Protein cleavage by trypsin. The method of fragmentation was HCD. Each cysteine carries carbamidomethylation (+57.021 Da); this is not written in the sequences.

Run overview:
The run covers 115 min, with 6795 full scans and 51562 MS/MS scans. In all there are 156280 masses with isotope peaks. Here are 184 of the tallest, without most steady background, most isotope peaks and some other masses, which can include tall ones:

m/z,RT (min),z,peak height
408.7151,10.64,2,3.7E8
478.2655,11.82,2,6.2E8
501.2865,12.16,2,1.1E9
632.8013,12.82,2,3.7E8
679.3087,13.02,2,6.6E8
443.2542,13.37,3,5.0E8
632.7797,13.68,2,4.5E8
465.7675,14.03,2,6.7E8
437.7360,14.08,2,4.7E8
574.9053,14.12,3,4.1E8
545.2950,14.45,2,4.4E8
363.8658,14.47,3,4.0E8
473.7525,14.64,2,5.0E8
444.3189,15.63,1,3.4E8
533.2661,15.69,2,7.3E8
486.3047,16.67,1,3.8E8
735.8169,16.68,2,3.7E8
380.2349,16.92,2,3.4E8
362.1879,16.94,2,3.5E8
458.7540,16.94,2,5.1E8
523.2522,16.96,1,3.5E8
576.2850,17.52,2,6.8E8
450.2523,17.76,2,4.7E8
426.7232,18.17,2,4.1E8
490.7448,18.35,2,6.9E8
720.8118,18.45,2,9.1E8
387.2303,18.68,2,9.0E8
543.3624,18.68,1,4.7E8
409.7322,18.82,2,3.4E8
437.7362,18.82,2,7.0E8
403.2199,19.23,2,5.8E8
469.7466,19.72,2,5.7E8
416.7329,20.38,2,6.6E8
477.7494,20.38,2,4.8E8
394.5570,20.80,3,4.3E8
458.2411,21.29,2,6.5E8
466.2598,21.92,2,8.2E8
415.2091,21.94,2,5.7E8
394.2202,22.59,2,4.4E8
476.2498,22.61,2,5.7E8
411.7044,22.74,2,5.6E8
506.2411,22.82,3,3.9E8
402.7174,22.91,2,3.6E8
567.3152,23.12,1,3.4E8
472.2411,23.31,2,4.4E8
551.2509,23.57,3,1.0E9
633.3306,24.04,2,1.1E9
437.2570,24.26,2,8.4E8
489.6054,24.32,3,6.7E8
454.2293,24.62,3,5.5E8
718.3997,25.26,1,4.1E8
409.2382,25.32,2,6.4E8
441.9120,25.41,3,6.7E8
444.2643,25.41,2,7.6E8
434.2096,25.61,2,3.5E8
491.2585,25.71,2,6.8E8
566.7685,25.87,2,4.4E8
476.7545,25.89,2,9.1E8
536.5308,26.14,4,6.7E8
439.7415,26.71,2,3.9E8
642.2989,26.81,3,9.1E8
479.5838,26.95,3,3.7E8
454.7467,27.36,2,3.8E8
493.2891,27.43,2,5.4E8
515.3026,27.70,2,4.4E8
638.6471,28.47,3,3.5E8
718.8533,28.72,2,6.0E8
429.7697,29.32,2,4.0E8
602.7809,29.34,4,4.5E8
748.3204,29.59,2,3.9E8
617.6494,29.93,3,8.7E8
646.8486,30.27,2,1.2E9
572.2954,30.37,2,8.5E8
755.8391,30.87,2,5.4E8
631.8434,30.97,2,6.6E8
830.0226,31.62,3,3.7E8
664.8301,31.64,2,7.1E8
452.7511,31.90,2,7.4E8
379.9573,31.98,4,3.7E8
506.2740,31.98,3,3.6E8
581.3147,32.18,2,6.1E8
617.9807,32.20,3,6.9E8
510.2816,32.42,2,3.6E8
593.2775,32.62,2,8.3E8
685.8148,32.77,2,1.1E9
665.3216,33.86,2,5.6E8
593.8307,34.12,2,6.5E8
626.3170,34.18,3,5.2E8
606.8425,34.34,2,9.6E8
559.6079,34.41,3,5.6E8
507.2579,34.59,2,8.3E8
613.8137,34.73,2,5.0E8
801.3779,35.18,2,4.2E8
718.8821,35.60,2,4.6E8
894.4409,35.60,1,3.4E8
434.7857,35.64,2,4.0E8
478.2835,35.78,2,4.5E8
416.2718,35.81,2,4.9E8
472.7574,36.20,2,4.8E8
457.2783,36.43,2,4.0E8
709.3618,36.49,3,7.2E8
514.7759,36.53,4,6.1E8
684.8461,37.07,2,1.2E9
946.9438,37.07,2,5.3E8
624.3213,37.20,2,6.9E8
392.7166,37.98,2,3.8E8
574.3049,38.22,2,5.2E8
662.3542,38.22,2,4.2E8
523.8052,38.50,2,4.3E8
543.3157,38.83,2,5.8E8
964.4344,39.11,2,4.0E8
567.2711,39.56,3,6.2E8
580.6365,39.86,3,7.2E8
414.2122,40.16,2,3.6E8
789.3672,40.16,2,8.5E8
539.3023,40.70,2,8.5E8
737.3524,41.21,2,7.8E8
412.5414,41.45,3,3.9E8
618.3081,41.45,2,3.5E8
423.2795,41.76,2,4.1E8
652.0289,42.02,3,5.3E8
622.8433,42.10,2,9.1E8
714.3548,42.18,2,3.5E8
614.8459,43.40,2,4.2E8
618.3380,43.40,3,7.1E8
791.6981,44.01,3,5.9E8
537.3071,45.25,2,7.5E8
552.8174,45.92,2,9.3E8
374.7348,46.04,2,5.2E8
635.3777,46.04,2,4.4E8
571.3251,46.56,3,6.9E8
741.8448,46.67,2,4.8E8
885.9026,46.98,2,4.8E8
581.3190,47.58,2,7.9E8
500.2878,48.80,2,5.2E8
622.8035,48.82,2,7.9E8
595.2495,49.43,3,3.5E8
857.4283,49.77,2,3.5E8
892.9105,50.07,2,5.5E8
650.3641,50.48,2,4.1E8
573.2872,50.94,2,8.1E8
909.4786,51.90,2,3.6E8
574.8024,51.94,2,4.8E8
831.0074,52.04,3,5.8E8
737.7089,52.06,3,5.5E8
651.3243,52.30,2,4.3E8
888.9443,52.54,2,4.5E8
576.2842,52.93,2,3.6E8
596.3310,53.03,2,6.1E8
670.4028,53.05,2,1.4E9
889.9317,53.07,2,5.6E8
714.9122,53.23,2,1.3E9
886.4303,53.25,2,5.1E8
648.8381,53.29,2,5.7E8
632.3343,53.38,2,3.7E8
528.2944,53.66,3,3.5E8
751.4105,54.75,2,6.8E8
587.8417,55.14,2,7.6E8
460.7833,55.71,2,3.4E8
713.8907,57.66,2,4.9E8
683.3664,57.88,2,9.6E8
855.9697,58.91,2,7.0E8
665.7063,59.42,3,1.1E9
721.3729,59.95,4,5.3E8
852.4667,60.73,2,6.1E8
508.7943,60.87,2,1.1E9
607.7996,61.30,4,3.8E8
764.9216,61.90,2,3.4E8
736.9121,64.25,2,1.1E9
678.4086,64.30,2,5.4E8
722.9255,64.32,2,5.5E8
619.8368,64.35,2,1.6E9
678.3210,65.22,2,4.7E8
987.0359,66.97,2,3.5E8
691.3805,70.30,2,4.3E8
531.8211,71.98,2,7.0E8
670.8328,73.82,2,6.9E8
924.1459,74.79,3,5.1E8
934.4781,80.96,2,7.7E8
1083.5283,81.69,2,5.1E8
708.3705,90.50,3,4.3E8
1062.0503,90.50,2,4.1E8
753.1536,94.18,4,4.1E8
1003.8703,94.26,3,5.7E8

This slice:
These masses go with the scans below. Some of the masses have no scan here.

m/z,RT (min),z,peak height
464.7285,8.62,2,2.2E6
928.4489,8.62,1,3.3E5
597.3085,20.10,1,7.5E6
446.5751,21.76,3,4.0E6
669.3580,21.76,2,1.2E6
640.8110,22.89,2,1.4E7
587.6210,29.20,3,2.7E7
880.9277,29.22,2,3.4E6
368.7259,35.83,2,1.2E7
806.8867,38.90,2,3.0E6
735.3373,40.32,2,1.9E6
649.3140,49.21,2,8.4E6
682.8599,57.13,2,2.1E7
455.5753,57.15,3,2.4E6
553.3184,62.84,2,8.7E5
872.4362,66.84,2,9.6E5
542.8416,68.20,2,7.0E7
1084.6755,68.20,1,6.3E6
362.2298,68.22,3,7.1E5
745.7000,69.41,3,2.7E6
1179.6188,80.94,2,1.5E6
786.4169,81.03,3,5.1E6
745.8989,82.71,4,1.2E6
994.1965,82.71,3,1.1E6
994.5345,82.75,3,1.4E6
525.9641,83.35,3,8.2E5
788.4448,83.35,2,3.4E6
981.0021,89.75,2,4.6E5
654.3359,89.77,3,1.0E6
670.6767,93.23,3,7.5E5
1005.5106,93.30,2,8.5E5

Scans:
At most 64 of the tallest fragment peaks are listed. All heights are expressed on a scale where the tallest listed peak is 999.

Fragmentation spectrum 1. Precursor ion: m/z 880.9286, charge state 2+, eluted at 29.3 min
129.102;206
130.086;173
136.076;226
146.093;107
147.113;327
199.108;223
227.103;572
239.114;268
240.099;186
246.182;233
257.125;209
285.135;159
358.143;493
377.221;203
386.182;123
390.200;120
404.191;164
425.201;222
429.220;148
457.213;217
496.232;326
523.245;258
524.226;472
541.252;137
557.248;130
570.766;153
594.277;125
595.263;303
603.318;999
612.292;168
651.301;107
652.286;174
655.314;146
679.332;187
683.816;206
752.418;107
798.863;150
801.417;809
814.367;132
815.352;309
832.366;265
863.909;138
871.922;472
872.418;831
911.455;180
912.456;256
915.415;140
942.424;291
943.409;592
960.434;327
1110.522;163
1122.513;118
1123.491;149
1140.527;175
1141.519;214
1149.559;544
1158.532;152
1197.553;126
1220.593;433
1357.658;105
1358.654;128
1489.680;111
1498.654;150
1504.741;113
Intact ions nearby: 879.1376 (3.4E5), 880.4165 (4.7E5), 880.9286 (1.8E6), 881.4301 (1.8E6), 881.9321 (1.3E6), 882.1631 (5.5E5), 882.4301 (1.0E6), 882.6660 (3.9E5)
Top candidate: QQFHAGYQPTPEMVK
ID confidence: confident
Next best: none
Annotated peaks:
| m/z | ion |
|---|---|
| 129.102 | y1-H2O |
| 130.086 | y1-NH3 |
| 136.076 | immonium Y |
| 147.113 | y1 |
| 199.108 | int(PT) |
| 227.103 | int(PE) |
| 239.114 | b2-H2O |
| 240.099 | b2-NH3 |
| 246.182 | y2 |
| 257.125 | b2 |
| 285.135 | int(FH) |
| 358.143 | int(PEM) |
| 377.221 | y3 |
| 386.182 | b3-H2O |
| 404.191 | b3 |
| 425.201 | int(PTPE) |
| 457.213 | int(PEMV) |
| 523.245 | b4-H2O |
| 524.226 | b4-NH3 |
| 541.252 | b4 |
| 570.766 | b10-H2O++ |
| 594.277 | b5-H2O |
| 595.263 | b5-NH3 |
| 603.318 | y5 |
| 612.292 | b5 |
| 651.301 | b6-H2O |
| 652.286 | b6-NH3 |
| 655.314 | int(PTPEMV) |
| 679.332 | y12++ |
| 683.816 | b12-H2O++ |
| 798.863 | b14-H2O++ |
| 801.417 | y7 |
| 814.367 | b7-H2O |
| 815.352 | b7-NH3 |
| 832.366 | b7 |
| 871.922 | precursor-H2O++ |
| 872.418 | precursor-NH3++ |
| 912.456 | y8-NH3 |
| 942.424 | b8-H2O |
| 943.409 | b8-NH3 |
| 960.434 | b8 |
| 1140.527 | b10-H2O |
| 1149.559 | y10 |
| 1158.532 | b10 |
| 1220.593 | y11 |
| 1357.658 | y12 |
| 1358.654 | y12 iso1 |
| 1498.654 | b13-NH3 |

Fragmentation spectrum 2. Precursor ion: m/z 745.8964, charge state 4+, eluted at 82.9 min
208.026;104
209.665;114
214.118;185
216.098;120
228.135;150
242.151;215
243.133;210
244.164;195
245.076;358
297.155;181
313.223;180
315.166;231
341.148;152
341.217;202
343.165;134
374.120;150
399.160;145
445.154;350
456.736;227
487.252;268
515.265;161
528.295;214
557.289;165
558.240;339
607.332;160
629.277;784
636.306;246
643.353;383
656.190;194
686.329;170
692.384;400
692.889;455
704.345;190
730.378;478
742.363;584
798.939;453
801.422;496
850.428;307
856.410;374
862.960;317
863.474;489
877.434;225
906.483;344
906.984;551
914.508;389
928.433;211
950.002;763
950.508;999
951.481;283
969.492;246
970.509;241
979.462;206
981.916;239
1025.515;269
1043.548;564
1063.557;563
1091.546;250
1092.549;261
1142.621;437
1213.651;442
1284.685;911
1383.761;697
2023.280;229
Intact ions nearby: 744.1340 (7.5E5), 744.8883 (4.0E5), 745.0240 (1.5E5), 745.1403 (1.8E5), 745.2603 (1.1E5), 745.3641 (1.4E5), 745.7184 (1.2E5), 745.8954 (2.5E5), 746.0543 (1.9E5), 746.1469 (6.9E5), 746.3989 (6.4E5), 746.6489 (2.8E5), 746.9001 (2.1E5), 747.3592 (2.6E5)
Top candidate: LADEEAILGGISSGANVVAAVELASRPENK
ID confidence: confident
Next best: none
Annotated peaks:
| m/z | ion |
|---|---|
| 214.118 | int(NV) |
| 216.098 | int(SGA) |
| 228.135 | int(LGG) |
| 242.151 | int(VAA) |
| 243.133 | int(EL) |
| 245.076 | int(DE) |
| 315.166 | int(GGIS) |
| 341.148 | int(PEN) |
| 341.217 | int(ILGG) |
| 374.120 | int(DEE) |
| 445.154 | int(ADEE) |
| 487.252 | y4 |
| 558.240 | b5 |
| 607.332 | y11++ |
| 629.277 | b6 |
| 643.353 | y5 |
| 692.384 | y13++ |
| 692.889 | y13++ iso1 |
| 730.378 | y6 |
| 742.363 | b7 |
| 798.939 | y15++ |
| 801.422 | y7 |
| 862.960 | y17++ |
| 906.483 | y18++ |
| 906.984 | y18++ iso1 |
| 914.508 | y8 |
| 950.002 | y19++ |
| 950.508 | y19++ iso1 |
| 951.481 | b10-H2O |
| 969.492 | b10 |
| 1043.548 | y9 |
| 1063.557 | y22++ |
| 1142.621 | y10 |
| 1213.651 | y11 |
| 1284.685 | y12 |
| 1383.761 | y13 |

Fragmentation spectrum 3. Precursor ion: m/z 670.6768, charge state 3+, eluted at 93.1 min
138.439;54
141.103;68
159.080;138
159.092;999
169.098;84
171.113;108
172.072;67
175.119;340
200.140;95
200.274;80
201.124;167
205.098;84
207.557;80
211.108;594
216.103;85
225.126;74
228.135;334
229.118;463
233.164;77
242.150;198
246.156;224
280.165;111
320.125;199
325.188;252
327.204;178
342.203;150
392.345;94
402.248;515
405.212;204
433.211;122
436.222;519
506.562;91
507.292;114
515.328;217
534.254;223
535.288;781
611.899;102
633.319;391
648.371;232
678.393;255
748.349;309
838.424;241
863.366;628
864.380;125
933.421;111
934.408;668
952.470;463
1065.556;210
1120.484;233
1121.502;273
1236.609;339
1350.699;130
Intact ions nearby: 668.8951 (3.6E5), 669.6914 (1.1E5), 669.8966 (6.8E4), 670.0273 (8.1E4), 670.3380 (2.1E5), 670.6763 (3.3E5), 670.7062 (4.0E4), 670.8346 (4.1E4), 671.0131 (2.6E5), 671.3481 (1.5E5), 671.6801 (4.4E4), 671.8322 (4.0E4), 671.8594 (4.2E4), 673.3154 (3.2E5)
Top candidate: [Acetyl]-SVLGFDIGNLNCYIGVAR
ID confidence: confident
Next best: none
Annotated peaks:
| m/z | ion |
|---|---|
| 175.119 | y1 |
| 201.124 | a2 |
| 211.108 | b2-H2O |
| 228.135 | int(GVA) |
| 229.118 | b2 |
| 246.156 | y2 |
| 320.125 | int(GFD) |
| 342.203 | b3 |
| 402.248 | y4 |
| 433.211 | int(LGFD) |
| 515.328 | y5 |
| 678.393 | y6 |
| 838.424 | y7 |
| 952.470 | y8 |
| 1065.556 | y9 |
| 1236.609 | y11 |

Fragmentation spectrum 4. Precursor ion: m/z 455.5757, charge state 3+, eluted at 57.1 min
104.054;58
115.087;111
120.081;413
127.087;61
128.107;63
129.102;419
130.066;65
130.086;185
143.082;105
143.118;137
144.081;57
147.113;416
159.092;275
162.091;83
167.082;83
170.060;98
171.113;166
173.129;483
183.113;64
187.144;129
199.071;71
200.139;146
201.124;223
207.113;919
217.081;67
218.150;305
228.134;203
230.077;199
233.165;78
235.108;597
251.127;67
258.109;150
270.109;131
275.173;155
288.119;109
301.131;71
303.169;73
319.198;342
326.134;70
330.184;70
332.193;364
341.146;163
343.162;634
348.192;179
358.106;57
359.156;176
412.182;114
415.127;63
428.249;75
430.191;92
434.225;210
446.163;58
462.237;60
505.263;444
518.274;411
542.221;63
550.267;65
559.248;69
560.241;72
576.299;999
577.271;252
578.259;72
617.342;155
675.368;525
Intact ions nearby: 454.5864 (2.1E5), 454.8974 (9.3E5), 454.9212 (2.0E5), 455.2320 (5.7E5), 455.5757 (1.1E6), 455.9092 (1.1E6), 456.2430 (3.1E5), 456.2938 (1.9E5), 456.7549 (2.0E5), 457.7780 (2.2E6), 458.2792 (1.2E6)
Top candidate: SFINDIVAADTAK
ID confidence: confident
Next best: none
Annotated peaks:
| m/z | ion |
|---|---|
| 115.087 | int(AA-CO) |
| 120.081 | immonium F |
| 129.102 | y1-H2O |
| 130.086 | y1-NH3 |
| 143.082 | int(AA) |
| 143.118 | int(VA-CO) |
| 147.113 | y1 |
| 171.113 | int(VA) |
| 199.071 | int(DT-H2O) |
| 200.139 | y2-H2O |
| 201.124 | y2-NH3 |
| 207.113 | a2 |
| 217.081 | int(DT) |
| 218.150 | y2 |
| 228.134 | int(IN) |
| 230.077 | int(ND) |
| 235.108 | b2 |
| 258.109 | int(AAD) |
| 270.109 | int(ADT-H2O) |
| 288.119 | int(ADT) |
| 319.198 | y3 |
| 330.184 | b3-H2O |
| 343.162 | int(IND) |
| 348.192 | b3 |
| 359.156 | int(AADT) |
| 434.225 | y4 |
| 462.237 | b4 |
| 505.263 | y5 |
| 559.248 | b5-H2O |
| 560.241 | b5-NH3 |
| 576.299 | y6 |
| 675.368 | y7 |
Likely also present: SIEMDGLVWGGAK, 3+, precursor 454.90. Ions: y3 275.173, y4 332.193, y5 518.274, y6 617.342

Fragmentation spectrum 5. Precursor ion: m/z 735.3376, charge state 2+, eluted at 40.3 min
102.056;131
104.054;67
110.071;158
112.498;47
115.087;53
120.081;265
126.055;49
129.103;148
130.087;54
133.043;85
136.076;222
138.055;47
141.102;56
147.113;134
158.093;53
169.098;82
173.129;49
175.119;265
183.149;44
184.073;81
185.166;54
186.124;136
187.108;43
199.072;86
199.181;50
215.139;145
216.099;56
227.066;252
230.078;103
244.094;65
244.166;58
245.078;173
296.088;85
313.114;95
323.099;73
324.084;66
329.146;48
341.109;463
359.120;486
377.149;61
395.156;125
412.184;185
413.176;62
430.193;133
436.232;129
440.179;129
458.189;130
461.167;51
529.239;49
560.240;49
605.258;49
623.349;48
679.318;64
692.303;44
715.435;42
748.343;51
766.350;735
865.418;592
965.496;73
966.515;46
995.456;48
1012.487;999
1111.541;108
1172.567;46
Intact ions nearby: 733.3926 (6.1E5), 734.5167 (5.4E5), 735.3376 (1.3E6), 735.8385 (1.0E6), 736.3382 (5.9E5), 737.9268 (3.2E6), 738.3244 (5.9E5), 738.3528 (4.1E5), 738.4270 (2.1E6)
Top candidate: EDNVFVSNENFR
ID confidence: confident
Next best: none
Annotated peaks:
| m/z | ion |
|---|---|
| 102.056 | a1 |
| 120.081 | immonium F |
| 158.093 | y1-NH3 |
| 169.098 | int(VS-H2O) |
| 175.119 | y1 |
| 187.108 | int(VS) |
| 216.099 | int(NE-CO) |
| 227.066 | b2-H2O |
| 230.078 | int(DN) |
| 244.094 | int(NE) |
| 245.078 | b2 |
| 329.146 | int(DNV) |
| 341.109 | b3-H2O |
| 359.120 | b3 |
| 430.193 | a4 |
| 436.232 | y3 |
| 440.179 | b4-H2O |
| 458.189 | b4 |
| 605.258 | b5 |
| 679.318 | y5 |
| 748.343 | y6-H2O |
| 766.350 | y6 |
| 865.418 | y7 |
| 995.456 | y8-NH3 |
| 1012.487 | y8 |

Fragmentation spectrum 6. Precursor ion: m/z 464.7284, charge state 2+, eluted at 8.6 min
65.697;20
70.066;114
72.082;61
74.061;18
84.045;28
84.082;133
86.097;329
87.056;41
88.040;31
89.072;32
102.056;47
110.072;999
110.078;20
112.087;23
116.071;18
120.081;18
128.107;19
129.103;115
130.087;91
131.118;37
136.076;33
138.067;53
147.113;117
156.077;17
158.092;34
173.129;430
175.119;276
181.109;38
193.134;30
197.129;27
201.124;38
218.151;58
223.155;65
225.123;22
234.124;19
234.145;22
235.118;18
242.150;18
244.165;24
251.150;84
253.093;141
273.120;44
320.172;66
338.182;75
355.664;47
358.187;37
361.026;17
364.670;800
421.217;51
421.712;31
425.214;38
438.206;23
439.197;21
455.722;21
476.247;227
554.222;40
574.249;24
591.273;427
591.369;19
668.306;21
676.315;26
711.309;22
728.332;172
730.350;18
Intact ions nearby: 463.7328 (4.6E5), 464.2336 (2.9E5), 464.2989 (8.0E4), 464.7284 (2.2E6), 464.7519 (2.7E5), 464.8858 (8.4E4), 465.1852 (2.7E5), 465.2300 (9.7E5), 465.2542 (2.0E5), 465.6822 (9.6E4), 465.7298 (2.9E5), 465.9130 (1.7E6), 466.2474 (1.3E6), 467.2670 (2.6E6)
Top candidate: SLHDSVDR
ID confidence: confident
Next best: none
Annotated peaks:
| m/z | ion |
|---|---|
| 72.082 | immonium V |
| 86.097 | immonium L/I |
| 88.040 | immonium D |
| 110.072 | immonium H |
| 112.087 | immonium R-NH3 |
| 158.092 | y1-NH3 |
| 173.129 | a2 |
| 175.119 | y1 |
| 201.124 | b2 |
| 223.155 | int(LH-CO) |
| 251.150 | int(LH) |
| 253.093 | int(HD) |
| 273.120 | y2-NH3 |
| 320.172 | b3-H2O |
| 338.182 | b3 |
| 355.664 | y6-H2O++ |
| 364.670 | y6++ |
| 421.217 | y7++ |
| 439.197 | int(HDSV) |
| 455.722 | precursor-H2O++ |
| 476.247 | y4 |
| 574.249 | y5-NH3 |
| 591.273 | y5 |
| 711.309 | y6-NH3 |
| 728.332 | y6 |

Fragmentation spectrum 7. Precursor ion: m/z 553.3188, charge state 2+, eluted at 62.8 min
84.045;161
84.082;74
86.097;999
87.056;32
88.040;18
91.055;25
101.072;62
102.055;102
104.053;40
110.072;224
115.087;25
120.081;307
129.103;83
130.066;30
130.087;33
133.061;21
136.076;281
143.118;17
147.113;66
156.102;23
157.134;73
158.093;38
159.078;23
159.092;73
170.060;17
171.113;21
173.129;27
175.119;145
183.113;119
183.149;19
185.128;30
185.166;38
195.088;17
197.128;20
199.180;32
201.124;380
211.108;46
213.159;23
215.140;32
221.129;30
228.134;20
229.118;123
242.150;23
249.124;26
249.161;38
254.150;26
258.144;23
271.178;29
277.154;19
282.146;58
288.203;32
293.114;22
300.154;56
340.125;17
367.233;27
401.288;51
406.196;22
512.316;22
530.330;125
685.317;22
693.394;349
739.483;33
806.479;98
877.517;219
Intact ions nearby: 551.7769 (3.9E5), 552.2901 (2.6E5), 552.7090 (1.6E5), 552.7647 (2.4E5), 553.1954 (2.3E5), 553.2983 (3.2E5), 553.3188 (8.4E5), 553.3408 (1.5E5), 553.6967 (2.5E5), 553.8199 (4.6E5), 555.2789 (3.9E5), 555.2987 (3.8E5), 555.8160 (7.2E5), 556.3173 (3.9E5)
Top candidate: VEALYELLR
ID confidence: likely
Next best: EVALYELLR, unlikely
More than one sequence is compatible with the scan.
Annotated peaks, assuming the first:
| m/z | ion |
|---|---|
| 84.045 | immonium E-H2O |
| 86.097 | immonium L/I |
| 102.055 | immonium E |
| 136.076 | immonium Y |
| 157.134 | int(AL-CO) |
| 158.093 | y1-NH3 |
| 175.119 | y1 |
| 185.128 | int(AL) |
| 201.124 | a2 |
| 211.108 | b2-H2O |
| 229.118 | b2 |
| 249.161 | int(LY-CO) |
| 271.178 | y2-NH3 |
| 277.154 | int(LY) |
| 282.146 | b3-H2O |
| 288.203 | y2 |
| 293.114 | int(YE) |
| 300.154 | b3 |
| 401.288 | y3 |
| 406.196 | int(LYE) |
| 512.316 | y4-H2O |
| 530.330 | y4 |
| 693.394 | y5 |
| 806.479 | y6 |
| 877.517 | y7 |

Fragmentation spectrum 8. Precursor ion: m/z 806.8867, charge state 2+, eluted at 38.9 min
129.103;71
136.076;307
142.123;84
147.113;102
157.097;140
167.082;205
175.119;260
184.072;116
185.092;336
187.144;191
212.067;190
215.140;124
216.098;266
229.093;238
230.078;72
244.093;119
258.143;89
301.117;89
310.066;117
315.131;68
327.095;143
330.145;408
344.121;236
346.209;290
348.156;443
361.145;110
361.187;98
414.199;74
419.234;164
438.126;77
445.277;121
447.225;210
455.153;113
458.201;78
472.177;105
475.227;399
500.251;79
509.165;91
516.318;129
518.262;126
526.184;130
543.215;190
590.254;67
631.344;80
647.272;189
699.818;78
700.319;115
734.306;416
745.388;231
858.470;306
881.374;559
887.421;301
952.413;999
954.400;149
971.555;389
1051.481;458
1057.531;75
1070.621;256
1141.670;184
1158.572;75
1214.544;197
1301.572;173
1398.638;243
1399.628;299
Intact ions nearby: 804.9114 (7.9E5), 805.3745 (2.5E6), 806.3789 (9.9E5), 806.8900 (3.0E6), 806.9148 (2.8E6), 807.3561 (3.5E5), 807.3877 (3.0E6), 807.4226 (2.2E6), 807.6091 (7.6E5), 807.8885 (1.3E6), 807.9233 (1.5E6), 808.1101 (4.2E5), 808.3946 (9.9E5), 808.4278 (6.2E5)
Top candidate: ITPSYVAFSGDQGDR
ID confidence: confident
Next best: none
Annotated peaks:
| m/z | ion |
|---|---|
| 136.076 | immonium Y |
| 157.097 | int(PS-CO) |
| 167.082 | int(PS-H2O) |
| 175.119 | y1 |
| 185.092 | int(PS) |
| 187.144 | a2 |
| 215.140 | b2 |
| 216.098 | int(DQ-CO) |
| 244.093 | int(DQ) |
| 301.117 | int(GDQ) |
| 330.145 | y3-NH3 |
| 348.156 | int(PSY) |
| 447.225 | int(PSYV) |
| 458.201 | y4-NH3 |
| 475.227 | y4 |
| 518.262 | int(PSYVA) |
| 590.254 | y5 |
| 647.272 | y6 |
| 699.818 | y13++ |
| 700.319 | y13++ iso1 |
| 734.306 | y7 |
| 881.374 | y8 |
| 952.413 | y9 |
| 1051.481 | y10 |
| 1214.544 | y11 |
| 1301.572 | y12 |
| 1398.638 | y13 |
Likely also present: NNDQAVLLNDAVAQK, 2+, precursor 806.92. Ions: y1 147.113, b2 229.093, b3 344.121, y3 346.209, y4 445.277, b4 472.177, y5 516.318, b5 543.215, y6 631.344, y7 745.388, y8 858.470, y9 971.555, y10 1070.621

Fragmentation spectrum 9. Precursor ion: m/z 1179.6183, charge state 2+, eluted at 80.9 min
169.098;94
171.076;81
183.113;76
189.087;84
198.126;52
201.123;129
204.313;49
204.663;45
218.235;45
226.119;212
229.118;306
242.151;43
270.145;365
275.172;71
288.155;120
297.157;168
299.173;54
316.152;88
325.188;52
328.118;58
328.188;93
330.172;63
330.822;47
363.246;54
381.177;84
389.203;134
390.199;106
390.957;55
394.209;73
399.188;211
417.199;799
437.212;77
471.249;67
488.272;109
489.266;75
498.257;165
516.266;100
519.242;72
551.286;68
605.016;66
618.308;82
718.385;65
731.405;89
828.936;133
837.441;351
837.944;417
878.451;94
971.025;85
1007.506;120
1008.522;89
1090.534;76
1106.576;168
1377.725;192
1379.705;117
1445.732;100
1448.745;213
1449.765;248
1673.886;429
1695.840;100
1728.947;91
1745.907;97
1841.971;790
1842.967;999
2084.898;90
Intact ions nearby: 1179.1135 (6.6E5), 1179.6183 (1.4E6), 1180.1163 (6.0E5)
Top candidate: TSVEVPAPQAGTIVEFLVEDGAK at M+1
ID confidence: confident
Next best: none
Annotated peaks:
| m/z | ion |
|---|---|
| 169.098 | int(PA) |
| 171.076 | b2-H2O |
| 189.087 | b2 |
| 201.123 | y2-NH3 |
| 226.119 | int(PQ) |
| 229.118 | int(VE) |
| 270.145 | b3-H2O |
| 275.172 | y3 |
| 288.155 | b3 |
| 297.157 | int(APQ) |
| 316.152 | int(SVE) |
| 328.188 | int(VEV) |
| 389.203 | a4 |
| 390.199 | y4 |
| 394.209 | int(PAPQ) |
| 399.188 | b4-H2O |
| 417.199 | b4 |
| 488.272 | a5 |
| 498.257 | b5-H2O |
| 516.266 | b5 |
| 519.242 | y5 |
| 618.308 | y6 |
| 828.936 | y16-NH3++ |
| 837.441 | y16++ |
| 837.944 | y16++ iso1 |
| 971.025 | y19++ |
| 1007.506 | y9 |
| 1106.576 | y10 |
| 1377.725 | y13 |
| 1673.886 | y16 |
| 1841.971 | y18 |
| 1842.967 | y18 iso1 |

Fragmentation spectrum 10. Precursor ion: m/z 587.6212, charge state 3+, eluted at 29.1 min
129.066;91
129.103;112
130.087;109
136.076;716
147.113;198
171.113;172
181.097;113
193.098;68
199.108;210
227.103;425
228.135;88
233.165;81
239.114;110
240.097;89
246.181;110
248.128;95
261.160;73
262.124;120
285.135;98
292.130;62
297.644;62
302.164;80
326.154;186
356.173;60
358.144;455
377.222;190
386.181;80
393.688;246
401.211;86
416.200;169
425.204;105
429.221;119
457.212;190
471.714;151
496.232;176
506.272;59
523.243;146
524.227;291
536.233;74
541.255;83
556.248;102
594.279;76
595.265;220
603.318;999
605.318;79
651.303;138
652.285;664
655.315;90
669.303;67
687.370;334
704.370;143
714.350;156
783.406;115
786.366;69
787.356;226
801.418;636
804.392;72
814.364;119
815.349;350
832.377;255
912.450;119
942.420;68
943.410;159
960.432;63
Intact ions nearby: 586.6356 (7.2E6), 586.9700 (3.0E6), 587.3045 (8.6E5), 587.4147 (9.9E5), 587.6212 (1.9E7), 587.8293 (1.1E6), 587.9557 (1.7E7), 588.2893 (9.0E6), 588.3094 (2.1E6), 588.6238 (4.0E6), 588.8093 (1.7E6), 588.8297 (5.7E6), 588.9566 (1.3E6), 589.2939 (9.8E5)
Same neutral mass as scan 1, in a different charge state and at about the same time. The peaks in common include scan 1's b4, b7, b8, y1, y2, y3, y5 and y7.
Top candidate: QQFHAGYQPTPEMVK
ID confidence: confident
Next best: none
Annotated peaks:
| m/z | ion |
|---|---|
| 129.066 | int(AG) |
| 129.103 | y1-H2O |
| 130.087 | y1-NH3 |
| 136.076 | immonium Y |
| 147.113 | y1 |
| 171.113 | int(PT-CO) |
| 181.097 | int(PT-H2O) |
| 199.108 | int(PT) |
| 227.103 | int(PE) |
| 239.114 | b2-H2O |
| 240.097 | b2-NH3 |
| 246.181 | y2 |
| 262.124 | b4-H2O++ |
| 285.135 | int(FH) |
| 292.130 | int(YQ) |
| 297.644 | b5-H2O++ |
| 302.164 | y5++ |
| 326.154 | b6-H2O++ |
| 356.173 | int(FHA) |
| 358.144 | int(PEM) |
| 377.222 | y3 |
| 386.181 | b3-H2O |
| 401.211 | y7++ |
| 425.204 | int(PTPE) |
| 457.212 | int(PEMV) |
| 471.714 | b8-H2O++ |
| 506.272 | y4 |
| 523.243 | b4-H2O |
| 524.227 | b4-NH3 |
| 541.255 | b4 |
| 556.248 | int(PTPEM) |
| 594.279 | b5-H2O |
| 595.265 | b5-NH3 |
| 603.318 | y5 |
| 651.303 | b6-H2O |
| 652.285 | b6-NH3 |
| 655.315 | int(PTPEMV) |
| 669.303 | b6 |
| 704.370 | y6 |
| 783.406 | y7-H2O |
| 801.418 | y7 |
| 814.364 | b7-H2O |
| 815.349 | b7-NH3 |
| 832.377 | b7 |
| 912.450 | y8-NH3 |
| 942.420 | b8-H2O |
| 943.410 | b8-NH3 |
| 960.432 | b8 |

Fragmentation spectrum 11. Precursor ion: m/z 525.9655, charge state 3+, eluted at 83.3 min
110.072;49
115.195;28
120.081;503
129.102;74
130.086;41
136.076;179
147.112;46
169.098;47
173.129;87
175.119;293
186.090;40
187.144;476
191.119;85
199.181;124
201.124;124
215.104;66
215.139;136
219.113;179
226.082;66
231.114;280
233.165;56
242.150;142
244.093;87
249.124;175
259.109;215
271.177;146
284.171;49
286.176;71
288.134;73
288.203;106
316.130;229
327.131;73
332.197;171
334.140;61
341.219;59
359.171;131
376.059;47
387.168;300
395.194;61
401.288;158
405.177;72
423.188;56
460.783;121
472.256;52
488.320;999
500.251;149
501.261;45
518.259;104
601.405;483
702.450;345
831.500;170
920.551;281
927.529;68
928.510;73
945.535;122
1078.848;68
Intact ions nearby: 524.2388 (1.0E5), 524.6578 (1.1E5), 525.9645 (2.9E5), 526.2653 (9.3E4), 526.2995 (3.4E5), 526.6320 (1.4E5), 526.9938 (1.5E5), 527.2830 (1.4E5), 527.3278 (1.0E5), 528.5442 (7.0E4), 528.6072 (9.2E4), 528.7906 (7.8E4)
Top candidate: EFGALLNETISLIR
ID confidence: confident
Next best: none
Annotated peaks:
| m/z | ion |
|---|---|
| 120.081 | immonium F |
| 173.129 | int(IS-CO) |
| 175.119 | y1 |
| 187.144 | int(TI-CO) |
| 201.124 | int(IS) |
| 215.139 | int(TI) |
| 226.082 | int(NE-H2O) |
| 242.150 | int(GAL) |
| 244.093 | int(NE) |
| 249.124 | a2 |
| 259.109 | b2-H2O |
| 271.177 | y2-NH3 |
| 288.203 | y2 |
| 316.130 | b3-H2O |
| 334.140 | b3 |
| 341.219 | int(LLN) |
| 387.168 | b4-H2O |
| 401.288 | y3 |
| 405.177 | b4 |
| 488.320 | y4 |
| 500.251 | b5-H2O |
| 518.259 | b5 |
| 601.405 | y5 |
| 702.450 | y6 |
| 831.500 | y7 |
| 927.529 | y8-H2O |
| 928.510 | y8-NH3 |
| 945.535 | y8 |

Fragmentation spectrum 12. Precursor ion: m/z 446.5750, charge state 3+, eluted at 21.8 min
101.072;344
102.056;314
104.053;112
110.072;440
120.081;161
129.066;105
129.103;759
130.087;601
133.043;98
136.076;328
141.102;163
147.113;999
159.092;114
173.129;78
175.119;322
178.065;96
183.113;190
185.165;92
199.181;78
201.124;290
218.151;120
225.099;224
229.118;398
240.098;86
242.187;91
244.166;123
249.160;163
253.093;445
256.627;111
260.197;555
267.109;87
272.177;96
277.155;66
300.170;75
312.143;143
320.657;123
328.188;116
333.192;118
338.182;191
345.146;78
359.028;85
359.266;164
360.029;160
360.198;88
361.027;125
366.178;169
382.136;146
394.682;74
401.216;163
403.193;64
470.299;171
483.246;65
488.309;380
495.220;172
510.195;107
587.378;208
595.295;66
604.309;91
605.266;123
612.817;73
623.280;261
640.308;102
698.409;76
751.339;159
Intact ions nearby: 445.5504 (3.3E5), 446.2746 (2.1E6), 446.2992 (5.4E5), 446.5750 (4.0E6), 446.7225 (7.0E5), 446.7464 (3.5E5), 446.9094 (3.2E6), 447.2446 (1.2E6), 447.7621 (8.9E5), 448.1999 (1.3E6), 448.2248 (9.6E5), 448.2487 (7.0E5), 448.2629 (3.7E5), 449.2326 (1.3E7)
Top candidate: LDHEQQVEVLK
ID confidence: confident
Next best: none
Annotated peaks:
| m/z | ion |
|---|---|
| 101.072 | immonium Q |
| 102.056 | immonium E |
| 110.072 | immonium H |
| 129.103 | y1-H2O |
| 130.087 | y1-NH3 |
| 147.113 | y1 |
| 201.124 | a2 |
| 225.099 | int(DH-CO) |
| 229.118 | b2 |
| 242.187 | y2-H2O |
| 253.093 | int(DH) |
| 260.197 | y2 |
| 267.109 | int(HE) |
| 312.143 | b5++ |
| 328.188 | int(VEV) |
| 338.182 | a3 |
| 359.266 | y3 |
| 366.178 | b3 |
| 382.136 | int(DHE) |
| 470.299 | y4-H2O |
| 488.309 | y4 |
| 495.220 | b4 |
| 510.195 | int(DHEQ) |
| 587.378 | y5 |
| 604.309 | y10-NH3++ |
| 605.266 | b5-H2O |
| 612.817 | y10++ |
| 623.280 | b5 |
| 698.409 | y6-NH3 |
| 751.339 | b6 |

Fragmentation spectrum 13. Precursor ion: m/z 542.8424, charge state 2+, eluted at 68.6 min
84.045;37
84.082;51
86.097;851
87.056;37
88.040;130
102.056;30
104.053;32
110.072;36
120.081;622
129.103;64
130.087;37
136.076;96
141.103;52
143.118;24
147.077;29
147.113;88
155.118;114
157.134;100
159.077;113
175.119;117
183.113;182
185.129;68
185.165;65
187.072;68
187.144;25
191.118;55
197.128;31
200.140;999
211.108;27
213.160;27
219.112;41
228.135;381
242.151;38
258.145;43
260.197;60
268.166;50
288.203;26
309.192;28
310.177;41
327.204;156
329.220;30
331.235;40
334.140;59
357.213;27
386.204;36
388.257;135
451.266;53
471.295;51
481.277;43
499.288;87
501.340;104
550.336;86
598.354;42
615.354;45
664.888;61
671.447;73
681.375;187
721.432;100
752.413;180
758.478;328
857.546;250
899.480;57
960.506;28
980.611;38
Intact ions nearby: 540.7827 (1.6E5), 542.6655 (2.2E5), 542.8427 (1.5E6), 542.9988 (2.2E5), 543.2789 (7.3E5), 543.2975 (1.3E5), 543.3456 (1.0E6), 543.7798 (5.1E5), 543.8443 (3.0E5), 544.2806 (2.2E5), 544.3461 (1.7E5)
Top candidate: NLVSGILGAIK
ID confidence: confident
Next best: none
Annotated peaks:
| m/z | ion |
|---|---|
| 84.082 | immonium K-NH3 |
| 86.097 | immonium L/I |
| 87.056 | a1 |
| 129.103 | y1-H2O |
| 130.087 | y1-NH3 |
| 147.113 | y1 |
| 157.134 | int(AI-CO) |
| 185.129 | int(AI) |
| 185.165 | int(LV-CO) |
| 200.140 | a2 |
| 211.108 | b2-NH3 |
| 213.160 | int(LV) |
| 228.135 | b2 |
| 242.151 | int(LGA) |
| 258.145 | int(SGI) |
| 260.197 | y2 |
| 309.192 | b3-H2O |
| 310.177 | b3-NH3 |
| 327.204 | b3 |
| 331.235 | y3 |
| 357.213 | int(LVSG) |
| 388.257 | y4 |
| 501.340 | y5 |
| 671.447 | y7 |
| 758.478 | y8 |
| 857.546 | y9 |

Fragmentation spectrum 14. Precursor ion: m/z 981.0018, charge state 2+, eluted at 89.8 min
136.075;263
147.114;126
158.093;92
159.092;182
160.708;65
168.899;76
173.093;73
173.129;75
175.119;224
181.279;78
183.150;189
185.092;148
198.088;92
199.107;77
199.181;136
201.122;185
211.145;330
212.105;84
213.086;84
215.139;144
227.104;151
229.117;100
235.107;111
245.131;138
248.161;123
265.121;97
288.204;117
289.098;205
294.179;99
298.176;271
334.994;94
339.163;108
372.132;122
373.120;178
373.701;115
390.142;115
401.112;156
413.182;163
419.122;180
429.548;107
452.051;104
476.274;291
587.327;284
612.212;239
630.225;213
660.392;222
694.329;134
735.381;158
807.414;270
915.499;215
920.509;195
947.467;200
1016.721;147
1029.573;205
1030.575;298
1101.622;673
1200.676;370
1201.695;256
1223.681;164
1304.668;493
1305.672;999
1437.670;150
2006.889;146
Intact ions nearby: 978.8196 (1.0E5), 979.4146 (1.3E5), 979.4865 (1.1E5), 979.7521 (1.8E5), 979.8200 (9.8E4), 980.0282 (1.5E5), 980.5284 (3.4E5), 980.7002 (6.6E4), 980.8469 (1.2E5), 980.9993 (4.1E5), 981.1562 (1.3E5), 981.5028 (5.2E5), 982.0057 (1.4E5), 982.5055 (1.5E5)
Top candidate: EECQTLVAELQALLDTK
ID confidence: confident
Next best: none
Annotated peaks:
| m/z | ion |
|---|---|
| 147.114 | y1 |
| 248.161 | y2 |
| 372.132 | int(CQT-H2O) |
| 390.142 | int(CQT) |
| 401.112 | b3-H2O |
| 419.122 | b3 |
| 476.274 | y4 |
| 630.225 | b5-H2O |
| 660.392 | y6 |
| 1030.575 | y9 |
| 1101.622 | y10 |
| 1200.676 | y11 |

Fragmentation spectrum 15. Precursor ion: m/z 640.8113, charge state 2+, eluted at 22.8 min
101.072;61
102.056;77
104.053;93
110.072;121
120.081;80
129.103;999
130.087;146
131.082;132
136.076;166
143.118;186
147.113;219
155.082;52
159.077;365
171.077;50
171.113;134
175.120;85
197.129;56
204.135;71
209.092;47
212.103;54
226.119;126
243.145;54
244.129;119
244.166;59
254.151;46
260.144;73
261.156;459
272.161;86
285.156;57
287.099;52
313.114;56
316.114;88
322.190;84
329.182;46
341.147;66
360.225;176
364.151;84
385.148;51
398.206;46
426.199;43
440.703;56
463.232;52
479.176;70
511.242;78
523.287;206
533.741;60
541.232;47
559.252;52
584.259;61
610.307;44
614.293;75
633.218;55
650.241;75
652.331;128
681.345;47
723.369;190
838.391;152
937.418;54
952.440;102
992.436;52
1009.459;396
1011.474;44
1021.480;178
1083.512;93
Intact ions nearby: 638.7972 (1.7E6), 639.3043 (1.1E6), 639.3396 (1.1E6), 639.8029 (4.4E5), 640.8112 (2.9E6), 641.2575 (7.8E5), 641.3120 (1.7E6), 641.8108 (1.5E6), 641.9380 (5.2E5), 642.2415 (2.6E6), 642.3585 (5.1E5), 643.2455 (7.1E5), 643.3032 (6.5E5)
Top candidate: TGLGNDAEYVNK
ID confidence: confident
Next best: none
Annotated peaks:
| m/z | ion |
|---|---|
| 102.056 | immonium E |
| 129.103 | y1-H2O |
| 130.087 | y1-NH3 |
| 131.082 | a2 |
| 136.076 | immonium Y |
| 143.118 | int(GL-CO) |
| 147.113 | y1 |
| 159.077 | b2 |
| 171.113 | int(GL) |
| 243.145 | y2-H2O |
| 244.129 | y2-NH3 |
| 244.166 | a3 |
| 254.151 | b3-H2O |
| 261.156 | y2 |
| 272.161 | b3 |
| 285.156 | int(LGN) |
| 287.099 | int(GND) |
| 316.114 | int(DAE) |
| 329.182 | b4 |
| 360.225 | y3 |
| 364.151 | int(AEY) |
| 426.199 | b5-NH3 |
| 479.176 | int(DAEY) |
| 523.287 | y4 |
| 541.232 | b6-NH3 |
| 652.331 | y5 |
| 723.369 | y6 |
| 838.391 | y7 |
| 952.440 | y8 |
| 992.436 | y9-NH3 |
| 1009.459 | y9 |

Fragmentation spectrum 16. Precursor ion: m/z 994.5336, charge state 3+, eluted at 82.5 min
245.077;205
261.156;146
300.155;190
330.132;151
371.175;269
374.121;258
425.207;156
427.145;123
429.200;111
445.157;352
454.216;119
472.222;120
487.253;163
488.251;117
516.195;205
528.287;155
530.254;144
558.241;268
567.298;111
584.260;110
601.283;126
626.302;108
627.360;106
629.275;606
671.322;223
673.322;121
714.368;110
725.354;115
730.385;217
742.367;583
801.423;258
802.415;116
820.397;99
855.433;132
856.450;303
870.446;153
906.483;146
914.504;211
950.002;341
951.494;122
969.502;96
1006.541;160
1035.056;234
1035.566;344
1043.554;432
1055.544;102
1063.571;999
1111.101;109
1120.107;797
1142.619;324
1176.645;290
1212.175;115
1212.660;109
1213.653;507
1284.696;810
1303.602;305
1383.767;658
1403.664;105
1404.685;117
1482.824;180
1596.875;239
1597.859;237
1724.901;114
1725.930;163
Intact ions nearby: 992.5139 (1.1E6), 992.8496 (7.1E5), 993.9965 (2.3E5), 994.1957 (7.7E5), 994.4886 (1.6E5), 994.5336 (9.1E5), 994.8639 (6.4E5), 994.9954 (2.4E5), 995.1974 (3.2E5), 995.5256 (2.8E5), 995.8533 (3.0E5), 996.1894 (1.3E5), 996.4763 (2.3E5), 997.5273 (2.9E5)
Top candidate: LADEEAILGGISSGANVVAAVELASRPENK at M+1
ID confidence: confident
Next best: none
Annotated peaks:
| m/z | ion |
|---|---|
| 245.077 | int(DE) |
| 261.156 | y2 |
| 300.155 | b3 |
| 330.132 | int(EEA) |
| 374.121 | int(DEE) |
| 429.200 | b4 |
| 445.157 | int(ADEE) |
| 487.253 | y4 |
| 558.241 | b5 |
| 601.283 | a6 |
| 629.275 | b6 |
| 714.368 | a7 |
| 730.385 | y6 |
| 742.367 | b7 |
| 801.423 | y7 |
| 855.433 | b8 |
| 906.483 | y18++ |
| 914.504 | y8 |
| 950.002 | y19++ |
| 951.494 | b10-H2O |
| 969.502 | b10 |
| 1006.541 | y20++ |
| 1035.056 | y21++ |
| 1035.566 | y21++ iso1 |
| 1043.554 | y9 |
| 1063.571 | y22++ |
| 1111.101 | y23-H2O++ |
| 1120.107 | y23++ |
| 1142.619 | y10 |
| 1176.645 | y24++ |
| 1212.175 | y25++ |
| 1213.653 | y11 |
| 1284.696 | y12 |
| 1383.767 | y13 |
| 1482.824 | y14 |
| 1596.875 | y15 |

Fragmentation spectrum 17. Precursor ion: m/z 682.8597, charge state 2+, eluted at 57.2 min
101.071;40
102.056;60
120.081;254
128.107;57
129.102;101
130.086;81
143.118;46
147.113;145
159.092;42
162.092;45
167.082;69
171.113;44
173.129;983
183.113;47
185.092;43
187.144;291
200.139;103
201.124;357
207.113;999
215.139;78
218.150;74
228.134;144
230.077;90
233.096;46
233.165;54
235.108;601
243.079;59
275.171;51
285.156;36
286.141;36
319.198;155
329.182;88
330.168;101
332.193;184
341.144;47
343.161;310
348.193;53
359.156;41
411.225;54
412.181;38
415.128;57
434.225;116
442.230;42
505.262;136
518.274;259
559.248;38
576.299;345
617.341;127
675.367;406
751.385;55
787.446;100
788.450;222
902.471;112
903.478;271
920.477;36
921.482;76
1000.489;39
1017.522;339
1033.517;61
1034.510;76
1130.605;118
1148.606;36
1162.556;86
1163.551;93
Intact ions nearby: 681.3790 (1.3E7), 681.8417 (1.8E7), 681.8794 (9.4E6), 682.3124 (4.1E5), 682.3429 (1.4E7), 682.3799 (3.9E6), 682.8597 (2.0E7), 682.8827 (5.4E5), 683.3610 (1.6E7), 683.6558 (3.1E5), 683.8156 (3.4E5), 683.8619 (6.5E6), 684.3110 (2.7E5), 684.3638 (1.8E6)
Same neutral mass as scan 4, in a different charge state and at about the same time. Shared peaks include scan 4's b3, y1, y2, y3, y4, y5, y6 and y7.
Top candidate: SFINDIVAADTAK
ID confidence: confident
Next best: none
Annotated peaks:
| m/z | ion |
|---|---|
| 120.081 | immonium F |
| 129.102 | y1-H2O |
| 130.086 | y1-NH3 |
| 143.118 | int(VA-CO) |
| 147.113 | y1 |
| 171.113 | int(VA) |
| 200.139 | y2-H2O |
| 201.124 | y2-NH3 |
| 207.113 | a2 |
| 218.150 | y2 |
| 228.134 | int(IN) |
| 230.077 | int(ND) |
| 235.108 | b2 |
| 319.198 | y3 |
| 329.182 | y7-H2O++ |
| 343.161 | int(IND) |
| 348.193 | b3 |
| 359.156 | int(AADT) |
| 434.225 | y4 |
| 442.230 | int(NDIV) |
| 505.262 | y5 |
| 559.248 | b5-H2O |
| 576.299 | y6 |
| 675.367 | y7 |
| 788.450 | y8 |
| 903.478 | y9 |
| 1000.489 | y10-NH3 |
| 1017.522 | y10 |
| 1130.605 | y11 |
Likely also present: SIEMDGLVWGGAK, 2+, precursor 681.84. Ions: y3 275.171, b3 330.168, y4 332.193, y5 518.274, y6 617.341, y8 787.446, y9 902.471, y10 1033.517, y11 1162.556

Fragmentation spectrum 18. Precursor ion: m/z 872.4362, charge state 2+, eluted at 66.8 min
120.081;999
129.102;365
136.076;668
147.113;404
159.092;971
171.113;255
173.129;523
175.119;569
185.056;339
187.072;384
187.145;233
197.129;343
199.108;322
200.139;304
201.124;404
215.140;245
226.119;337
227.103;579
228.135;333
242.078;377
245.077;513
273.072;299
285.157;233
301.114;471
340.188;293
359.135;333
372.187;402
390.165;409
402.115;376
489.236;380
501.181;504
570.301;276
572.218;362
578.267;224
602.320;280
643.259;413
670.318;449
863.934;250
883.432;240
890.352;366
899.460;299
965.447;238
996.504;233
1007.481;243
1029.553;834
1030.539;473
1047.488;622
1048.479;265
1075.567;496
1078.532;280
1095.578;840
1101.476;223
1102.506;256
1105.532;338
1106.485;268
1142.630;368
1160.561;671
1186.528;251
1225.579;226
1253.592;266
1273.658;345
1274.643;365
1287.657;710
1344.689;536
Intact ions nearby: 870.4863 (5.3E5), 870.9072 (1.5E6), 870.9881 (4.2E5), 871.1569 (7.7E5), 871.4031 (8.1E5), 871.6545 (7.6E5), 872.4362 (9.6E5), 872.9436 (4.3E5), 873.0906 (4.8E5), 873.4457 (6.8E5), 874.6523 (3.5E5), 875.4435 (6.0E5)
Top candidate: GENVAIIGEIDEELDK
ID confidence: probable
Next best: none
Annotated peaks:
| m/z | ion |
|---|---|
| 129.102 | y1-H2O |
| 147.113 | y1 |
| 187.072 | b2 |
| 301.114 | b3 |
| 1047.488 | y9 |
| 1160.561 | y10 |
| 1273.658 | y11 |
| 1344.689 | y12 |

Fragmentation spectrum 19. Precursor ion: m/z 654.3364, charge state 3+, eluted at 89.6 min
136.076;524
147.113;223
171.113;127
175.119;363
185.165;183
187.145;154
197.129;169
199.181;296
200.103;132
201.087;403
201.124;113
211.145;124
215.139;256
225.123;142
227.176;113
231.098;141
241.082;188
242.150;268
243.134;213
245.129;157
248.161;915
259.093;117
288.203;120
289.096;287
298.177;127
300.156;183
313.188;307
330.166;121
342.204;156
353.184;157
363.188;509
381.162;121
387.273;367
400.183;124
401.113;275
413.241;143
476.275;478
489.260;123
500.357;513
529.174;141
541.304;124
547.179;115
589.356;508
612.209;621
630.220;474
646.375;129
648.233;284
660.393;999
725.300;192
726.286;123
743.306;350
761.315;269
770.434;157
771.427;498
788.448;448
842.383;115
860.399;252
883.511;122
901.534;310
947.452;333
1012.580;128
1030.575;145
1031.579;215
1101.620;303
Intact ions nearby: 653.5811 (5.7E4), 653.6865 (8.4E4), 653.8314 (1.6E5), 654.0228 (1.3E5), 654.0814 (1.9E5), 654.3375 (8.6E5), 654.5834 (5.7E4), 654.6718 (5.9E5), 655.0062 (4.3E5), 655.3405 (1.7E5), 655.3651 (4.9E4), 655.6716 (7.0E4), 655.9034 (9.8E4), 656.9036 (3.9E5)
The same neutral mass as scan 14, at another charge and at about the same time. Shared peaks include scan 14's y1, y2, y4, y6, y9 and y10.
Top candidate: EECQTLVAELQALLDTK
ID confidence: confident
Next best: none
Annotated peaks:
| m/z | ion |
|---|---|
| 147.113 | y1 |
| 171.113 | int(VA) |
| 187.145 | int(TL-CO) |
| 197.129 | int(TL-H2O) |
| 199.181 | int(LL-CO) |
| 200.103 | int(QA) |
| 201.087 | int(AE) |
| 215.139 | int(TL) |
| 225.123 | int(EL-H2O) |
| 227.176 | int(LL) |
| 231.098 | a2 |
| 241.082 | b2-H2O |
| 242.150 | int(LQ) |
| 243.134 | int(EL) |
| 248.161 | y2 |
| 259.093 | b2 |
| 289.096 | int(CQ) |
| 300.156 | int(VAE) |
| 313.188 | int(LQA) |
| 330.166 | int(LDT) |
| 342.204 | int(LLD) |
| 363.188 | y3 |
| 401.113 | b3-H2O |
| 413.241 | int(LVAE) |
| 476.275 | y4 |
| 529.174 | b4-H2O |
| 547.179 | b4 |
| 589.356 | y5 |
| 630.220 | b5-H2O |
| 648.233 | b5 |
| 660.393 | y6 |
| 743.306 | b6-H2O |
| 761.315 | b6 |
| 770.434 | y7-H2O |
| 771.427 | y7-NH3 |
| 788.448 | y7 |
| 842.383 | b7-H2O |
| 901.534 | y8 |
| 1012.580 | y9-H2O |
| 1030.575 | y9 |
| 1101.620 | y10 |

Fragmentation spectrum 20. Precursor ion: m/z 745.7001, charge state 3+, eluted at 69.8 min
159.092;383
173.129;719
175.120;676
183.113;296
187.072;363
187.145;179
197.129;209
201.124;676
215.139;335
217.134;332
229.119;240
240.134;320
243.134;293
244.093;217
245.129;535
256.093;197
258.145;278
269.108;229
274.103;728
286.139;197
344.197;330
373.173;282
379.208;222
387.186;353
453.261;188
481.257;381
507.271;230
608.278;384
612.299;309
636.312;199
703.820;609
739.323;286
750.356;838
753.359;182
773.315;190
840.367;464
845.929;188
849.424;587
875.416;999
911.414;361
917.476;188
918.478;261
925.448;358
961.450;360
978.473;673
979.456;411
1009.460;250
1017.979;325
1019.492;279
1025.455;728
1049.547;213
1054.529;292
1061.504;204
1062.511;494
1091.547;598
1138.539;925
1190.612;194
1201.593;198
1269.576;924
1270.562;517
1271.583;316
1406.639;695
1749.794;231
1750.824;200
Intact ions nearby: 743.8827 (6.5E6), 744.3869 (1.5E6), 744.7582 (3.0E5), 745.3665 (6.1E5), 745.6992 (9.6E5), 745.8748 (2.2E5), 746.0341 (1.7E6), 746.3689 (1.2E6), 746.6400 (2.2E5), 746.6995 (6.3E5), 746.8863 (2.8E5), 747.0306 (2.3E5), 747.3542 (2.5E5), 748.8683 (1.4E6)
Top candidate: LSGEVPFVHMLNATMCATTR
ID confidence: confident
Next best: none
Annotated peaks:
| m/z | ion |
|---|---|
| 173.129 | a2 |
| 175.120 | y1 |
| 183.113 | b2-H2O |
| 187.072 | int(GE) |
| 197.129 | int(VP) |
| 201.124 | b2 |
| 217.134 | int(PF-CO) |
| 229.119 | int(EV) |
| 240.134 | b3-H2O |
| 245.129 | int(PF) |
| 256.093 | int(SGE-H2O) |
| 258.145 | b3 |
| 269.108 | int(HM) |
| 274.103 | int(SGE) |
| 286.139 | int(GEV) |
| 344.197 | int(VPF) |
| 373.173 | int(SGEV) |
| 387.186 | b4 |
| 481.257 | int(PFVH) |
| 608.278 | y5 |
| 612.299 | int(PFVHM) |
| 703.820 | y12++ |
| 739.323 | y6 |
| 753.359 | y13++ |
| 840.367 | y7 |
| 875.416 | y15++ |
| 911.414 | y8 |
| 1009.460 | y18-NH3++ |
| 1017.979 | y18++ |
| 1025.455 | y9 |
| 1061.504 | y19++ |
| 1138.539 | y10 |
| 1269.576 | y11 |
| 1406.639 | y12 |

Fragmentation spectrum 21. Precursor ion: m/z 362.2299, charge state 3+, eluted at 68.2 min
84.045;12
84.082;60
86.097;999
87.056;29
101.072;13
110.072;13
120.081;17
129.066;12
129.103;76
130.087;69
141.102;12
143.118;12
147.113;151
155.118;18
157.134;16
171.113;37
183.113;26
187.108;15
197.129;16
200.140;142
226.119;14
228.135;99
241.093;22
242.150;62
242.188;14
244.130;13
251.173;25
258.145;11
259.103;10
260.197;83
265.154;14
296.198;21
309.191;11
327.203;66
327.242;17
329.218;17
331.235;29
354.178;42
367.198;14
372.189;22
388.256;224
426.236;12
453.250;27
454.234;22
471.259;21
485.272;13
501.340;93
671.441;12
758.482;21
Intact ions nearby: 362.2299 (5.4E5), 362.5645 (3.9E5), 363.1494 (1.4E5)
Same neutral mass as scan 13, at another charge and at about the same time. The peaks in common include that scan's b3, y1, y2, y3, y4, y5, y7 and y8.
Top candidate: NLVSGILGAIK
ID confidence: confident
Next best: none
Annotated peaks:
| m/z | ion |
|---|---|
| 84.082 | immonium K-NH3 |
| 86.097 | immonium L/I |
| 87.056 | a1 |
| 101.072 | int(GA-CO) |
| 129.066 | int(GA) |
| 129.103 | y1-H2O |
| 130.087 | y1-NH3 |
| 143.118 | int(GI-CO) |
| 147.113 | y1 |
| 171.113 | int(GI) |
| 187.108 | int(VS) |
| 200.140 | a2 |
| 226.119 | int(VSG-H2O) |
| 228.135 | b2 |
| 242.150 | int(LGA) |
| 242.188 | y2-H2O |
| 244.130 | int(VSG) |
| 251.173 | y5++ |
| 258.145 | int(SGI) |
| 260.197 | y2 |
| 309.191 | b3-H2O |
| 327.203 | b3 |
| 331.235 | y3 |
| 388.256 | y4 |
| 453.250 | b5-H2O |
| 454.234 | b5-NH3 |
| 471.259 | b5 |
| 501.340 | y5 |
| 671.441 | y7 |
| 758.482 | y8 |

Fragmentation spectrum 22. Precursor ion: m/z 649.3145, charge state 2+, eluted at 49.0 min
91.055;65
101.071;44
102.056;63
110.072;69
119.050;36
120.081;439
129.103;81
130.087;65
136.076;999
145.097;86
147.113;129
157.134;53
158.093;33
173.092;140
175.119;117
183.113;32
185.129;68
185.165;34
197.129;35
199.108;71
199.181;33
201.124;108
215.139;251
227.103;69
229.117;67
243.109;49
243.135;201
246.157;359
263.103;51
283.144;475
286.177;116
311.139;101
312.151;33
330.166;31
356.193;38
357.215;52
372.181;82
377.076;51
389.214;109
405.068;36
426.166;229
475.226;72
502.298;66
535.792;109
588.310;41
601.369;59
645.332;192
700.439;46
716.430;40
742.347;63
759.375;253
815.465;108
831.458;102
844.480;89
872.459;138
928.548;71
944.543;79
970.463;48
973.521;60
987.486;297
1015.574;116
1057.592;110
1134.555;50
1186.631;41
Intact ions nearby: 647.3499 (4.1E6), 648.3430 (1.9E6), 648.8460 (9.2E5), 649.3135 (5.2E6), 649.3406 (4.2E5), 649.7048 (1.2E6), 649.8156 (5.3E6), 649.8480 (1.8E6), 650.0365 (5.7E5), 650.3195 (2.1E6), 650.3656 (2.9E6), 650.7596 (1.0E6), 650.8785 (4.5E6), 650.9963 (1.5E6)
Top candidate: YFDLNGLNDAR
ID confidence: confident
Next best: none
Annotated peaks:
| m/z | ion |
|---|---|
| 120.081 | immonium F |
| 136.076 | immonium Y |
| 158.093 | y1-NH3 |
| 175.119 | y1 |
| 201.124 | int(DL-CO) |
| 229.117 | int(DL) |
| 246.157 | y2 |
| 263.103 | int(FD) |
| 283.144 | a2 |
| 311.139 | b2 |
| 426.166 | b3 |
| 475.226 | y4 |
| 588.310 | y5 |
| 645.332 | y6 |
| 742.347 | y7-NH3 |
| 759.375 | y7 |
| 872.459 | y8 |
| 970.463 | y9-NH3 |
| 987.486 | y9 |
| 1134.555 | y10 |

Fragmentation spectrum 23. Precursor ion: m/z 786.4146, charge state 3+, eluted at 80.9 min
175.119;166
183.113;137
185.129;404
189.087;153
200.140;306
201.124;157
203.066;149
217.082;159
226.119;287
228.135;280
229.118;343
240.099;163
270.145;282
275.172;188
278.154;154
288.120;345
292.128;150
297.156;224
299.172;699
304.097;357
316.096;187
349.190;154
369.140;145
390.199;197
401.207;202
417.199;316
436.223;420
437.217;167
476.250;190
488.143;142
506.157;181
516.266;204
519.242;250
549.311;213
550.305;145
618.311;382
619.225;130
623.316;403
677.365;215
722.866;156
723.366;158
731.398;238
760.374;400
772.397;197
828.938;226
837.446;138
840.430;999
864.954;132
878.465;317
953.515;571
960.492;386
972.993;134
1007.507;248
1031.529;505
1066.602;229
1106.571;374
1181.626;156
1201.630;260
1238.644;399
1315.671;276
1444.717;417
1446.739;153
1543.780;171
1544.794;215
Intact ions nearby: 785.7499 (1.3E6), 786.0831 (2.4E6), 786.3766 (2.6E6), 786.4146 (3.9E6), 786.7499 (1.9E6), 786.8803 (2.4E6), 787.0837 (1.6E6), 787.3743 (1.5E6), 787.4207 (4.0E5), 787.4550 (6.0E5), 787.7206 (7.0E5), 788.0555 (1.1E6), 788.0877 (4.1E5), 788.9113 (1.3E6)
Top candidate: TSVEVPAPQAGTIVEFLVEDGAK
ID confidence: confident
Next best: none
Annotated peaks:
| m/z | ion |
|---|---|
| 189.087 | b2 |
| 200.140 | y2-H2O |
| 201.124 | y2-NH3 |
| 270.145 | b3-H2O |
| 275.172 | y3 |
| 297.156 | int(APQ) |
| 390.199 | y4 |
| 417.199 | b4 |
| 516.266 | b5 |
| 519.242 | y5 |
| 618.311 | y6 |
| 731.398 | y7 |
| 837.446 | y16++ |
| 878.465 | y8 |
| 1007.507 | y9 |
| 1106.571 | y10 |
Likely also present: DSMGDLIYQLSAMK, 2+, precursor 786.38. Ions: b2 203.066, y2 278.154, y3 349.190, y4 436.223, b5 506.157, y5 549.311, y6 677.365, y7 840.430, y8 953.515, y9 1066.602, y10 1181.626, y11 1238.644

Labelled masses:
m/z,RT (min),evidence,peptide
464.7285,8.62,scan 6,SLHDSVDR
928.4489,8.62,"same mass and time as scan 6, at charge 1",SLHDSVDR
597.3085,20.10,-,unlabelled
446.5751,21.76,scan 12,LDHEQQVEVLK
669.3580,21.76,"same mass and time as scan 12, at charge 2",LDHEQQVEVLK
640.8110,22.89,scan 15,TGLGNDAEYVNK
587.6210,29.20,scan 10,QQFHAGYQPTPEMVK
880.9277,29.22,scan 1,QQFHAGYQPTPEMVK
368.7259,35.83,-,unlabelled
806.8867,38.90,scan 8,ITPSYVAFSGDQGDR
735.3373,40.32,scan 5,EDNVFVSNENFR
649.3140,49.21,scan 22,YFDLNGLNDAR
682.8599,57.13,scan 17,SFINDIVAADTAK
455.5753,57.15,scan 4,SFINDIVAADTAK
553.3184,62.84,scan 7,VEALYELLR (uncertain)
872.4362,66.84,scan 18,GENVAIIGEIDEELDK
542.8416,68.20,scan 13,NLVSGILGAIK
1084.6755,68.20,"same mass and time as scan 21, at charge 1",NLVSGILGAIK
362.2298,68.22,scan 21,NLVSGILGAIK
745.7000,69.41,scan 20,LSGEVPFVHMLNATMCATTR
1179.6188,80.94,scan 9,TSVEVPAPQAGTIVEFLVEDGAK at M+1
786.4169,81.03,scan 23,TSVEVPAPQAGTIVEFLVEDGAK
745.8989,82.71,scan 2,LADEEAILGGISSGANVVAAVELASRPENK
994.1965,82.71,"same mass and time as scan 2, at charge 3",LADEEAILGGISSGANVVAAVELASRPENK
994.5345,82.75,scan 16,LADEEAILGGISSGANVVAAVELASRPENK at M+1
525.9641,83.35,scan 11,EFGALLNETISLIR
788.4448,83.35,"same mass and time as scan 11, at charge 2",EFGALLNETISLIR
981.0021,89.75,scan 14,EECQTLVAELQALLDTK
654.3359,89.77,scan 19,EECQTLVAELQALLDTK
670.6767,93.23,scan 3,[Acetyl]-SVLGFDIGNLNCYIGVAR
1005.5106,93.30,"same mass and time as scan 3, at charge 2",[Acetyl]-SVLGFDIGNLNCYIGVAR